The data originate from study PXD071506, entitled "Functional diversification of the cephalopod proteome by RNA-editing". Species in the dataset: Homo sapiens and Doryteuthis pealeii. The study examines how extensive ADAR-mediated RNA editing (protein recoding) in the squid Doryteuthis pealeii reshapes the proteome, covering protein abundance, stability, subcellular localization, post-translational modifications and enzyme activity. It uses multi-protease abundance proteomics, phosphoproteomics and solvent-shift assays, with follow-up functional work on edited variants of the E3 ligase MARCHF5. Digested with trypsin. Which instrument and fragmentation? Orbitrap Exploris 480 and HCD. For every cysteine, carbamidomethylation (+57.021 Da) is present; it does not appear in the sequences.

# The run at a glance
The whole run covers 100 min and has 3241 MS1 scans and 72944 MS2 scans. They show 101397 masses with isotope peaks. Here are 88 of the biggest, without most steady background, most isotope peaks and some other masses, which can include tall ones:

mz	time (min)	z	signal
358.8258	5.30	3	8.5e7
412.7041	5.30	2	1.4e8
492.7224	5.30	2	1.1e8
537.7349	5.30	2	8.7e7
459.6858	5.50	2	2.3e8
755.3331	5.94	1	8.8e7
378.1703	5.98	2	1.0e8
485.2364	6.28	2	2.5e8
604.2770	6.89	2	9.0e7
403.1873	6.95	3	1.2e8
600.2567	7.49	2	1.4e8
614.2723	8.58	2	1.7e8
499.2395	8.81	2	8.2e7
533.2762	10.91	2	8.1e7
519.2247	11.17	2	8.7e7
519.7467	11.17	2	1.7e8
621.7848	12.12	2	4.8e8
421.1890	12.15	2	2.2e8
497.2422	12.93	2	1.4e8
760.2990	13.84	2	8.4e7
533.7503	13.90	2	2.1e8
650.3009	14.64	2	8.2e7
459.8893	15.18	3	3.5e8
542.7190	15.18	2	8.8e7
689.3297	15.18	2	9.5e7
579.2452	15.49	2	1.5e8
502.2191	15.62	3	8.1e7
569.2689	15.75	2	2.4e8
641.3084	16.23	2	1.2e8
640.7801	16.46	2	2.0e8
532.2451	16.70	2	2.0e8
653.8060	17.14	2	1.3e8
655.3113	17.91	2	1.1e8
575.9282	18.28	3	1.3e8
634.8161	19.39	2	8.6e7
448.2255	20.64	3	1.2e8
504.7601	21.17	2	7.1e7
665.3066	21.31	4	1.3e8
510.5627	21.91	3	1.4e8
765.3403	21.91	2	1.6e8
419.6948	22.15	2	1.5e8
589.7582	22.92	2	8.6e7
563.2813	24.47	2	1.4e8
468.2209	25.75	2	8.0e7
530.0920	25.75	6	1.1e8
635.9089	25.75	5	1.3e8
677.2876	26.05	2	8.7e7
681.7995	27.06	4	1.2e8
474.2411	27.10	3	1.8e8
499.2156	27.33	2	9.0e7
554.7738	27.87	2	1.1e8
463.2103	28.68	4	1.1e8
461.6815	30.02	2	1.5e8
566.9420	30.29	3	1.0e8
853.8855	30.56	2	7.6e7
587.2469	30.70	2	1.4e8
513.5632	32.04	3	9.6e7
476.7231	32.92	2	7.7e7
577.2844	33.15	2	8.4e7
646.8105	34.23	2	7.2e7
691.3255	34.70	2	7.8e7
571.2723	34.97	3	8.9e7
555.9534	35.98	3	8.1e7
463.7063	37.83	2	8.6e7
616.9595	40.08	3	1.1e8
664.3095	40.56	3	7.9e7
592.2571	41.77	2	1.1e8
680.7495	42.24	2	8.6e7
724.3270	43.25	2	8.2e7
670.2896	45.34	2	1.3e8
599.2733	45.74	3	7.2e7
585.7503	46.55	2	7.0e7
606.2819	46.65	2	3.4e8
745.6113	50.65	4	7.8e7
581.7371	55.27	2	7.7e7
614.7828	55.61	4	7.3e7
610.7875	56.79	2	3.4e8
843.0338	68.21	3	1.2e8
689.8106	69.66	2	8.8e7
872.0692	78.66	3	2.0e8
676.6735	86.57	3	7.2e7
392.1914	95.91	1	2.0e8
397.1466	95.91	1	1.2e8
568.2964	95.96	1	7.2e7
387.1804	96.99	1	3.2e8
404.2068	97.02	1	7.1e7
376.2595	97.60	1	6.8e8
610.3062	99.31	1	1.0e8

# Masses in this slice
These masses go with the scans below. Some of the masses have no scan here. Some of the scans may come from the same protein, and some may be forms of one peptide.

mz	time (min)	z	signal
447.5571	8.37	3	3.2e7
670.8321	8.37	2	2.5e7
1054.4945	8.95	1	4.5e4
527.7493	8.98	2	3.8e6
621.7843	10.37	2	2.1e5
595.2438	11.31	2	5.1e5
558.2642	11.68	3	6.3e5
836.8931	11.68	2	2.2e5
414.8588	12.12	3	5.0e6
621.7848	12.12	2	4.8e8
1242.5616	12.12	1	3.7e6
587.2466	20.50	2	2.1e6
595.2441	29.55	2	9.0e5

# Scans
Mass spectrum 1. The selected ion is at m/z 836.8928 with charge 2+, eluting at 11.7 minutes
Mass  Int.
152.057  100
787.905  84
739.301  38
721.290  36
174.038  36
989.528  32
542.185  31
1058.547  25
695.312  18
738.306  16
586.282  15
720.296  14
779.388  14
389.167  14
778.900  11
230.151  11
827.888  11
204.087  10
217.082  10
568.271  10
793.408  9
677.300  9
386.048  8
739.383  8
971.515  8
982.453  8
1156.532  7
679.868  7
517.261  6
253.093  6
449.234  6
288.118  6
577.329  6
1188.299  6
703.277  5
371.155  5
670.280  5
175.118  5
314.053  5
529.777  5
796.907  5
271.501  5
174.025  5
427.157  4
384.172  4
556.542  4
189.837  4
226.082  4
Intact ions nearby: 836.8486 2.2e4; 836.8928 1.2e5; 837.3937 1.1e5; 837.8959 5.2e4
Ion assignments: 787.91 is precursor-H3PO4++, 989.53 is y10, 1058.55 is y11-H3PO4, 586.28 is b6-H3PO4, 389.17 is b4, 827.89 is precursor-H2O++, 217.08 is b2, 793.41 is y8, 971.52 is y10-H2O, 1156.53 is y11, 679.87 is y14-H3PO4++, 517.26 is b5, 449.23 is y5, 288.12 is b3, 577.33 is y6, 371.16 is b4-H2O, 529.78 is y11-H3PO4++
Best candidate: SEATKS[Phospho]PVSEKSAGSK, probability 99%
From: Neurofilament protein (NF220, Q25388, Doryteuthis pealeii)

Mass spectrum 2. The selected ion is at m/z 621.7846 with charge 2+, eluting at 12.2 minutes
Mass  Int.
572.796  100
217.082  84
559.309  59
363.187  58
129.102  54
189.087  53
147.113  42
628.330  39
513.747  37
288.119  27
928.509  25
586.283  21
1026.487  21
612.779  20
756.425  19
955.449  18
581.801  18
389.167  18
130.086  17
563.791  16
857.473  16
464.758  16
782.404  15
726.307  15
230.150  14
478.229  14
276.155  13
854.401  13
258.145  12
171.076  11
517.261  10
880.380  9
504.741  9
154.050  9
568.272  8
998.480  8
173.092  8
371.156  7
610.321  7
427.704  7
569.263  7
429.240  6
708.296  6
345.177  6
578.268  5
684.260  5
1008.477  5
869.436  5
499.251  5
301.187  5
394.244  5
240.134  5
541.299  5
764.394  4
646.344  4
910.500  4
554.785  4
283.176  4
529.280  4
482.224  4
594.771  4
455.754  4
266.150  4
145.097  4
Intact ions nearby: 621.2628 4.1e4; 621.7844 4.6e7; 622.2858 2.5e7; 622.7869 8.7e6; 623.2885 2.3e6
Compared with scan 1, the neutral mass is about 430.22 Da lighter. Shared peaks include that scan's b2, b3, b4 and b5. Moved by the same mass: scan 1's y6 to 147.11 (y1 here), y8 to 363.19 (y3 here), y10 to 559.31 (y5 here), y11 to 726.31 (y6 here).
Ion assignments: 572.80 is precursor-H3PO4++, 217.08 is b2, 559.31 is y5, 363.19 is y3, 129.10 is y1-H2O, 189.09 is a2, 147.11 is y1, 628.33 is y6-H3PO4, 513.75 is y9++, 288.12 is b3, 928.51 is y9-H3PO4, 586.28 is b6-H3PO4, 1026.49 is y9, 612.78 is precursor-H2O++, 756.43 is y7-H3PO4, 955.45 is y8, 389.17 is b4, 130.09 is y1-NH3, 857.47 is y8-H3PO4, 464.76 is y9-H3PO4++, 782.40 is b8-H3PO4, 726.31 is y6, 230.15 is TK internal, 478.23 is y8++, 276.16 is y2, 854.40 is y7, 258.15 is y2-H2O, 517.26 is b5, 880.38 is b8, 504.74 is y9-H2O++, 998.48 is b10-H3PO4, 173.09 is AT internal, 371.16 is b4-H2O, 427.70 is y7++, 569.26 is y10-H2O++, 429.24 is y8-H3PO4++, 708.30 is y6-H2O, 345.18 is y3-H2O, 578.27 is y10++, 684.26 is b6, 1008.48 is y9-H2O, 869.44 is b9-H3PO4, 499.25 is b5-H2O, 301.19 is ATK internal, 541.30 is y5-H2O, 283.18 is ATK-H2O internal, 529.28 is y10-H3PO4++, 145.10 is AT-CO internal
Best candidate: SEATKS[Phospho]PVSEK, probability 99%
From: Neurofilament protein (NF220, Q25388, Doryteuthis pealeii)

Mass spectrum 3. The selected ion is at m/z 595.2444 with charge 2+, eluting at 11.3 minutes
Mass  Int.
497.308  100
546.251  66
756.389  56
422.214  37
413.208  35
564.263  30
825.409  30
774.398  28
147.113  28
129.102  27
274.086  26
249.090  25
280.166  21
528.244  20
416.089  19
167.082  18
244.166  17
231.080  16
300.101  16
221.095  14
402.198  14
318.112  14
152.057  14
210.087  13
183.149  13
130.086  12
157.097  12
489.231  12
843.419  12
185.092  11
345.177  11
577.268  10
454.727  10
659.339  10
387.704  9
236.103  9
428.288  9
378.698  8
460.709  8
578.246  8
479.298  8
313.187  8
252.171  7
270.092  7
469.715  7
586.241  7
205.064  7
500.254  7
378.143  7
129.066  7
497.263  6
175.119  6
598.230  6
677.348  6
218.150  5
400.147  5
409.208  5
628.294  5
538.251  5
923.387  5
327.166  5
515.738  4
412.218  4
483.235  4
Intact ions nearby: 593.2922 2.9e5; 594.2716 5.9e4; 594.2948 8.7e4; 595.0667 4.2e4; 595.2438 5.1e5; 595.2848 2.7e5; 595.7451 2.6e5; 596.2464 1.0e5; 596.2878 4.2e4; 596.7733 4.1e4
Ion assignments: 546.25 is precursor-H3PO4++, 756.39 is y8-H2O, 422.21 is y9-H3PO4++, 564.26 is y6, 774.40 is y8, 147.11 is y1, 129.10 is y1-H2O, 249.09 is b2, 528.24 is b5-H3PO4, 416.09 is b3, 231.08 is b2-H2O, 221.10 is a2, 402.20 is y4-H2O, 318.11 is b3-H3PO4, 130.09 is y1-NH3, 489.23 is y5-H2O, 843.42 is y9-H3PO4, 185.09 is b2-CH4SO, 345.18 is y3-H2O, 659.34 is y7-H2O, 387.70 is y8++, 378.70 is y8-H2O++, 586.24 is precursor-H2O++, 378.14 is S[Phospho]PI internal, 677.35 is y7, 923.39 is y9-H2O, 412.22 is PIGSG internal
Best candidate: M[Oxidation]TS[Phospho]PIGSGSEK, probability 99%
From: Neurofilament protein (NF220, Q25388, Doryteuthis pealeii)

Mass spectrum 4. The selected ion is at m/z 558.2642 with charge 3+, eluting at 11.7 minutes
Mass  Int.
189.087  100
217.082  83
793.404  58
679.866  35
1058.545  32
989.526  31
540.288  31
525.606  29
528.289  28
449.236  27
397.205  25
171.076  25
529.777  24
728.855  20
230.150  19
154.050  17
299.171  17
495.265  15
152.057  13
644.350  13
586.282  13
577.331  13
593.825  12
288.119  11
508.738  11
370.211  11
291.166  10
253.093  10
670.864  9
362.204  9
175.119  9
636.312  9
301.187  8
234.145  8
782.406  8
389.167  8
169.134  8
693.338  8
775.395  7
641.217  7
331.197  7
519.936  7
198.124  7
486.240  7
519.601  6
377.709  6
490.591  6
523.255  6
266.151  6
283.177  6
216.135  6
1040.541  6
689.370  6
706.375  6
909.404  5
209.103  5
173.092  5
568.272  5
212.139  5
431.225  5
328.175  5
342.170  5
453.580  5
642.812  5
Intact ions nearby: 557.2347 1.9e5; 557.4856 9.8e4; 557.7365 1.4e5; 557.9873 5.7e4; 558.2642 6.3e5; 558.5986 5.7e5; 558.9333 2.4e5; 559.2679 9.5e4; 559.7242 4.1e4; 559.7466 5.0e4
Same neutral mass as scan 1, at another charge and at about the same time. The peaks in common include scan 1's b2, b3, b4, y5, y6, y8 and y10.
Ion assignments: 189.09 is a2, 217.08 is b2, 793.40 is y8, 679.87 is y14-H3PO4++, 1058.55 is y11-H3PO4, 989.53 is y10, 525.61 is precursor-H3PO4+++, 449.24 is y5, 397.21 is y8++, 529.78 is y11-H3PO4++, 728.86 is y14++, 230.15 is TK internal, 495.27 is y10++, 644.35 is y13-H3PO4++, 586.28 is b6-H3PO4, 577.33 is y6, 593.83 is y12-H3PO4++, 288.12 is b3, 291.17 is y3, 362.20 is y4, 301.19 is ATK internal, 234.15 is y2, 782.41 is b8-H3PO4, 389.17 is b4, 693.34 is y13++, 775.40 is y8-H2O, 486.24 is y14+++, 283.18 is ATK-H2O internal, 216.14 is y2-H2O, 706.38 is y7, 173.09 is y4-NH3++, 212.14 is TK-H2O internal, 431.23 is y5-H2O, 342.17 is b7-H3PO4++, 642.81 is y12++
Best candidate: SEATKS[Phospho]PVSEKSAGSK, probability 99%
From: Neurofilament protein (NF220, Q25388, Doryteuthis pealeii)

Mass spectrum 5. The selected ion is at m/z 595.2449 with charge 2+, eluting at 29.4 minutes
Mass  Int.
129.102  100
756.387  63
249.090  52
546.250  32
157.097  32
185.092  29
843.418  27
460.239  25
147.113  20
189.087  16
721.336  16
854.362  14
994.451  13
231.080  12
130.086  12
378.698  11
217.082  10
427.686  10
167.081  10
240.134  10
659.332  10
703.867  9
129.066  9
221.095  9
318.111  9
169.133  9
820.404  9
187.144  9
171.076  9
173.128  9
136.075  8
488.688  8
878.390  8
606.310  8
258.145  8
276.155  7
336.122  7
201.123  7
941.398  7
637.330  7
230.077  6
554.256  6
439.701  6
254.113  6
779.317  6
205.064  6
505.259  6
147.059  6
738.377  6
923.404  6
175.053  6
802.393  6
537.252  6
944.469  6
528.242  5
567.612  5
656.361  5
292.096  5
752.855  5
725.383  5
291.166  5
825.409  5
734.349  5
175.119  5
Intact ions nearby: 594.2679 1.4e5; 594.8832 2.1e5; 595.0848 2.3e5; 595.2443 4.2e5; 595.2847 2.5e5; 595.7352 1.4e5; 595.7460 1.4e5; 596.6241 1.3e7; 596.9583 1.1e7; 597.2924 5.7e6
Ion assignments: 129.10 is y1-H2O, 756.39 is y8-H3PO4, 249.09 is b2, 185.09 is b2-CH4SO, 843.42 is y9-H3PO4, 147.11 is y1, 189.09 is TS internal, 854.36 is y8, 231.08 is b2-H2O, 130.09 is y1-NH3, 378.70 is y8-H3PO4++, 217.08 is SE internal, 427.69 is y8++, 659.33 is y7-H3PO4, 221.10 is a2, 318.11 is b3-H2O, 171.08 is TS-H2O internal, 258.15 is y2-H2O, 276.16 is y2, 336.12 is b3, 941.40 is y9, 944.47 is y10-H3PO4, 528.24 is b5-H2O
Best candidate: M[Oxidation]TSPIGS[Phospho]GSEK, probability 65%; else M[Oxidation]TSPIGSGS[Phospho]EK, probability 35%
From: Neurofilament protein (NF220, Q25388, Doryteuthis pealeii)

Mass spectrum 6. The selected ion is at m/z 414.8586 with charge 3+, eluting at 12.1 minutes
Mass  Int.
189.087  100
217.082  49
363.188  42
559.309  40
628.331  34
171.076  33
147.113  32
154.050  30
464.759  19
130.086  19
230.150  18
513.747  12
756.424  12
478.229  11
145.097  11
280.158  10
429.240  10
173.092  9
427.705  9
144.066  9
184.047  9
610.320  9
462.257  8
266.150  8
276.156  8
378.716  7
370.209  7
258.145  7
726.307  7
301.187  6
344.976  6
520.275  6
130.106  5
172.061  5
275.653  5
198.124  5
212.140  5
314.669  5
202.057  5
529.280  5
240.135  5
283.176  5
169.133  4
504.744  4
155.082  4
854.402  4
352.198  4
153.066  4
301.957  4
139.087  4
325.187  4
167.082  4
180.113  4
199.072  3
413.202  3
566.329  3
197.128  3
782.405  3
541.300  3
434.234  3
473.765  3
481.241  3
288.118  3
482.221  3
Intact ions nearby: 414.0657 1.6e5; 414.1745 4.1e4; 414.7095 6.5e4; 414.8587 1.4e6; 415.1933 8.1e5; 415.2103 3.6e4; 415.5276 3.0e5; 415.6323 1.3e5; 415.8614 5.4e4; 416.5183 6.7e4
The same neutral mass as scan 2, at another charge and at about the same time. Recurring here: that scan's y2, y3, y5, y6, y7, y7++, y8++ and y9++.
Ion assignments: 189.09 is a2, 217.08 is b2, 363.19 is y3, 559.31 is y5, 628.33 is y6-H3PO4, 147.11 is y1, 464.76 is y9-H3PO4++, 130.09 is y1-NH3, 230.15 is TK internal, 513.75 is y9++, 756.42 is y7-H3PO4, 478.23 is y8++, 280.16 is y5++, 429.24 is y8-H3PO4++, 173.09 is y3-H2O++, 427.71 is y7++, 462.26 is y4, 276.16 is y2, 378.72 is y7-H3PO4++, 258.15 is y2-H2O, 726.31 is y6, 301.19 is ATK internal, 212.14 is TK-H2O internal, 314.67 is y6-H3PO4++, 529.28 is y10-H3PO4++, 283.18 is ATK-H2O internal, 169.13 is PV-CO internal, 504.74 is y9-H2O++, 854.40 is y7, 199.07 is b2-H2O, 413.20 is PVSE internal, 197.13 is PV internal, 782.41 is b8-H3PO4, 541.30 is y5-H2O, 288.12 is b3
Best candidate: SEATKS[Phospho]PVSEK, probability 99%
From: Neurofilament protein (NF220, Q25388, Doryteuthis pealeii)

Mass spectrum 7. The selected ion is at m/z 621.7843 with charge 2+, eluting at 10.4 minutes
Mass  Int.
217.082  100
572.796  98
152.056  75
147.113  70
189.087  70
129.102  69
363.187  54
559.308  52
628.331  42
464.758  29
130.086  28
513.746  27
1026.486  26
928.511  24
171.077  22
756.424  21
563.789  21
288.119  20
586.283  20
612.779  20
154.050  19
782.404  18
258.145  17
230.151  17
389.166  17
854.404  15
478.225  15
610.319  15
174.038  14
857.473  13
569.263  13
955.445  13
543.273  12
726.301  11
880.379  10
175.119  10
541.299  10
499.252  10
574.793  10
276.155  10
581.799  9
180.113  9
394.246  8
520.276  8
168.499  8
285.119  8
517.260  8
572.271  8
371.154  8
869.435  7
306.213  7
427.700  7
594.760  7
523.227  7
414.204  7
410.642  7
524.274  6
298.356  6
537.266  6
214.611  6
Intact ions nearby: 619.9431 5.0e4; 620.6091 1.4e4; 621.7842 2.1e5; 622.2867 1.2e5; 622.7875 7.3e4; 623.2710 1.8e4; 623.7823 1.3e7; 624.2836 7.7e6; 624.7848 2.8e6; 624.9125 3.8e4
The same neutral mass as scan 6, in a different charge state, but 2 min earlier. The peaks in common include scan 6's y2, y3, y5, y6, y7, y7++, y8++ and y9++.
Ion assignments: 217.08 is b2, 572.80 is precursor-H3PO4++, 147.11 is y1, 189.09 is a2, 129.10 is y1-H2O, 363.19 is y3, 559.31 is y5, 628.33 is y6-H3PO4, 464.76 is y9-H3PO4++, 130.09 is y1-NH3, 513.75 is y9++, 1026.49 is y9, 928.51 is y9-H3PO4, 756.42 is y7-H3PO4, 288.12 is b3, 586.28 is b6-H3PO4, 612.78 is precursor-H2O++, 782.40 is b8-H3PO4, 258.15 is y2-H2O, 230.15 is TK internal, 389.17 is b4, 854.40 is y7, 478.23 is y8++, 857.47 is y8-H3PO4, 569.26 is y10-H2O++, 955.45 is y8, 726.30 is y6, 880.38 is b8, 541.30 is y5-H2O, 499.25 is b5-H2O, 276.16 is y2, 517.26 is b5, 371.15 is b4-H2O, 869.44 is b9-H3PO4, 427.70 is y7++
Best candidate: SEATKS[Phospho]PVSEK, probability 99%
From: Neurofilament protein (NF220, Q25388, Doryteuthis pealeii)

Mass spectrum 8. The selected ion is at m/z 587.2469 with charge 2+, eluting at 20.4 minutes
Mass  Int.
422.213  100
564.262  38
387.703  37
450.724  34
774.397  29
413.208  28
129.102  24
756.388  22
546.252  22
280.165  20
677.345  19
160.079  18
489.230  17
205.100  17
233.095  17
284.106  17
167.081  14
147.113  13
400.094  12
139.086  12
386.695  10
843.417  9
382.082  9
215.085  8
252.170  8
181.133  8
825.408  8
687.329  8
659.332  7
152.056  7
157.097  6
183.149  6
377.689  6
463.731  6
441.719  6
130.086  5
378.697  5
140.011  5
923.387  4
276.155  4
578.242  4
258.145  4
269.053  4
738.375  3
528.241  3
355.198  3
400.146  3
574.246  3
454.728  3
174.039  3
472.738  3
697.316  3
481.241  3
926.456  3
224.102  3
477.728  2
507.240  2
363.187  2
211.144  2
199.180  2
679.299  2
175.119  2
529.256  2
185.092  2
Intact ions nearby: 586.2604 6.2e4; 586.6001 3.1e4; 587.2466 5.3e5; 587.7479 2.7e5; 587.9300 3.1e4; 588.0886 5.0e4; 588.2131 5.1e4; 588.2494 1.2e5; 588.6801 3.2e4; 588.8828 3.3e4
Relative to scan 3, this peptide measures about 16.00 Da lighter. Recurring here: that scan's y1, y6, y7, y8 and y8++. Moved by the same mass: scan 3's b2 to 233.10, b3 to 400.09.
Ion assignments: 422.21 is y9-H3PO4++, 564.26 is y6, 387.70 is y8++, 774.40 is y8, 129.10 is y1-H2O, 756.39 is y8-H2O, 546.25 is y6-H2O, 677.35 is y7, 489.23 is y5-H2O, 205.10 is a2, 233.10 is b2, 147.11 is y1, 400.09 is b3, 843.42 is y9-H3PO4, 382.08 is b3-H2O, 215.09 is b2-H2O, 659.33 is y7-H2O, 183.15 is PI-CO internal, 130.09 is y1-NH3, 378.70 is y8-H2O++, 923.39 is y9-H2O, 276.16 is y2, 578.24 is precursor-H2O++, 258.15 is y2-H2O, 269.05 is TS[Phospho] internal, 355.20 is PIGS internal, 472.74 is y10-H3PO4++, 507.24 is y5, 363.19 is y3, 211.14 is PI internal
Best candidate: MTS[Phospho]PIGSGSEK, probability 99%
From: Neurofilament protein (NF220, Q25388, Doryteuthis pealeii)

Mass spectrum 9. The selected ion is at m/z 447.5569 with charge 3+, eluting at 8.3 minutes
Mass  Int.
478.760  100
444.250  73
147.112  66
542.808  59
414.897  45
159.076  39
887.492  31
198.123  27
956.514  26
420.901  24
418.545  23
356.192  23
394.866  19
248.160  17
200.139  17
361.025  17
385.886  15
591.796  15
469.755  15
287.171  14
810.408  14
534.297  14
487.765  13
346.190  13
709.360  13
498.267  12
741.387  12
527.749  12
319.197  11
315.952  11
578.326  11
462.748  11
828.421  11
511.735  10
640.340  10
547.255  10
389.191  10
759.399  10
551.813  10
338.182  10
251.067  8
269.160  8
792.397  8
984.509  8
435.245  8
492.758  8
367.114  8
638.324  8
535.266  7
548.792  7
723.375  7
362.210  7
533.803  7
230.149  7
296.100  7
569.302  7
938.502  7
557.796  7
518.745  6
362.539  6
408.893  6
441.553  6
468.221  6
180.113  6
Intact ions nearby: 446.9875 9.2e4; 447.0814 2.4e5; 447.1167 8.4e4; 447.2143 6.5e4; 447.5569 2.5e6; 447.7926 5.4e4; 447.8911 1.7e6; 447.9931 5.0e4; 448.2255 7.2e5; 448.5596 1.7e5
Ion assignments: 478.76 is y9-H3PO4++, 444.25 is y8++, 147.11 is y1, 542.81 is y10-H3PO4++, 414.90 is precursor-H3PO4+++, 159.08 is b2, 887.49 is y8, 956.51 is y9-H3PO4, 418.55 is y11+++, 356.19 is b4-H3PO4, 394.87 is y10+++, 248.16 is y2, 200.14 is AK internal, 591.80 is y10++, 287.17 is b3, 346.19 is y6++, 498.27 is b10-H3PO4++, 527.75 is y9++, 319.20 is y3, 578.33 is y11-H3PO4++, 462.75 is b9-H3PO4++, 511.74 is b9++, 640.34 is PVRSEA internal, 547.26 is b10++, 269.16 is b3-H2O, 435.25 is y8-H2O++, 535.27 is y5, 548.79 is b11-H3PO4++, 230.15 is y2-H2O, 296.10 is KS[Phospho] internal, 569.30 is PVRSE internal, 518.75 is y9-H2O++, 441.55 is precursor-H2O+++
Best candidate: SAKS[Phospho]PVRSEATK, probability 99%
From: Neurofilament protein (NF220, Q25388, Doryteuthis pealeii)

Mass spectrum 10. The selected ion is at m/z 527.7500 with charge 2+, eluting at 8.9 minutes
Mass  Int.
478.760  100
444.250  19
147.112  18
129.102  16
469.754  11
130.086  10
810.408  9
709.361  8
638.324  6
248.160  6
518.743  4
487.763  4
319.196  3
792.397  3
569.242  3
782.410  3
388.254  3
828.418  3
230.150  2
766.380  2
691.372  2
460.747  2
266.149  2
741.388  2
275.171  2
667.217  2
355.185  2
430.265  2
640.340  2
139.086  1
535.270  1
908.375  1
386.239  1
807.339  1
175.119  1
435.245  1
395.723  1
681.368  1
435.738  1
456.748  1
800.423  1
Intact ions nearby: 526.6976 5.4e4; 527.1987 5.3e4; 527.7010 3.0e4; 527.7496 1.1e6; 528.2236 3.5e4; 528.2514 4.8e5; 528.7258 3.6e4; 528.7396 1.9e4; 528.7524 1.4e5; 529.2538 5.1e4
Compared with scan 9, this peptide measures about 286.16 Da lighter. The peaks in common include that scan's y1, y2, y3, y5 and y8++.
Ion assignments: 478.76 is precursor-H3PO4++, 444.25 is y8++, 147.11 is y1, 129.10 is y1-H2O, 130.09 is y1-NH3, 810.41 is b8-H3PO4, 709.36 is b7-H3PO4, 638.32 is b6-H3PO4, 248.16 is y2, 518.74 is precursor-H2O++, 319.20 is y3, 230.15 is y2-H2O, 691.37 is y6, 266.15 is b3-H3PO4, 355.19 is b7-H3PO4++, 640.34 is PVRSEA internal, 535.27 is y5, 807.34 is b7, 435.25 is y8-H2O++, 395.72 is y7++, 435.74 is y8-NH3++
Best candidate: S[Phospho]PVRSEATK, probability 99%
From: Neurofilament protein (NF220, Q25388, Doryteuthis pealeii)

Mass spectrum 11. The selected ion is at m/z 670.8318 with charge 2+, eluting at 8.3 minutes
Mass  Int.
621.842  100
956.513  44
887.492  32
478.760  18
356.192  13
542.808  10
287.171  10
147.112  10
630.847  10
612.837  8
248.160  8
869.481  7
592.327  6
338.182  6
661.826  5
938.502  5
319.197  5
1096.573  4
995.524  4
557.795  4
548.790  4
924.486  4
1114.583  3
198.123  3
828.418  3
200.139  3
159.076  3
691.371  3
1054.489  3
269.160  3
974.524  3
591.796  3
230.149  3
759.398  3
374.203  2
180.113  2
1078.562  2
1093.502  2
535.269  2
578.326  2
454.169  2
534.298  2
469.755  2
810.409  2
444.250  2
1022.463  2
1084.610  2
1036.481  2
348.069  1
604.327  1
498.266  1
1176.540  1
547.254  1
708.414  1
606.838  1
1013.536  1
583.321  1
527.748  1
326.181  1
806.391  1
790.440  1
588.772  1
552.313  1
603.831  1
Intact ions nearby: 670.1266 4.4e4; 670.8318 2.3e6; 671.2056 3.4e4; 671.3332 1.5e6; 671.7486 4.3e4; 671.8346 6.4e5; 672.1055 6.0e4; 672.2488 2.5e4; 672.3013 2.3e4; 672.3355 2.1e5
Same neutral mass as scan 9, at another charge and at about the same time. Shared peaks include scan 9's y1, y2, y3, y5, y8, y8++, y9++ and y10++.
Ion assignments: 621.84 is precursor-H3PO4++, 956.51 is y9-H3PO4, 887.49 is y8, 478.76 is y9-H3PO4++, 356.19 is b4-H3PO4, 542.81 is y10-H3PO4++, 287.17 is b3, 147.11 is y1, 248.16 is y2, 869.48 is y8-H2O, 661.83 is precursor-H2O++, 319.20 is y3, 1096.57 is b11-H3PO4, 995.52 is b10-H3PO4, 548.79 is b11-H3PO4++, 924.49 is b9-H3PO4, 200.14 is AK internal, 159.08 is b2, 691.37 is y6, 1054.49 is y9, 269.16 is b3-H2O, 591.80 is y10++, 230.15 is y2-H2O, 1093.50 is b10, 535.27 is y5, 578.33 is y11-H3PO4++, 454.17 is b4, 444.25 is y8++, 1022.46 is b9, 1084.61 is y10-H3PO4, 1036.48 is y9-H2O, 498.27 is b10-H3PO4++, 1176.54 is b11-H2O, 547.25 is b10++, 708.41 is b7-H3PO4, 527.75 is y9++, 806.39 is b7, 790.44 is y7, 588.77 is b11-H2O++, 552.31 is b6-H3PO4
Best candidate: SAKS[Phospho]PVRSEATK, probability 99%
From: Neurofilament protein (NF220, Q25388, Doryteuthis pealeii)

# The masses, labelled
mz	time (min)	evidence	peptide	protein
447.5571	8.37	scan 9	SAKS[Phospho]PVRSEATK	NF220
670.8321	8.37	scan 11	SAKS[Phospho]PVRSEATK	NF220
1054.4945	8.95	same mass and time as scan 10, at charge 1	S[Phospho]PVRSEATK	NF220
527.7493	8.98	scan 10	S[Phospho]PVRSEATK	NF220
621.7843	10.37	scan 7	SEATKS[Phospho]PVSEK	NF220
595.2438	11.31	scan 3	M[Oxidation]TS[Phospho]PIGSGSEK	NF220
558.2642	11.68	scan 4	SEATKS[Phospho]PVSEKSAGSK	NF220
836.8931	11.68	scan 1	SEATKS[Phospho]PVSEKSAGSK	NF220
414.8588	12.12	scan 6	SEATKS[Phospho]PVSEK	NF220
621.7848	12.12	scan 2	SEATKS[Phospho]PVSEK	NF220
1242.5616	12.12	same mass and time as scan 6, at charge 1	SEATKS[Phospho]PVSEK	NF220
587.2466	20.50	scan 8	MTS[Phospho]PIGSGSEK	NF220
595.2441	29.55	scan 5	M[Oxidation]TSPIGS[Phospho]GSEK (site uncertain)	NF220

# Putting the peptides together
- Scans 1, 2, 3, 4, 5, 6, 7, 8, 9, 10 and 11: 5 peptides of Neurofilament protein (NF220, Q25388, Doryteuthis pealeii). These scans cover residues 715-748 of its 1200 residues.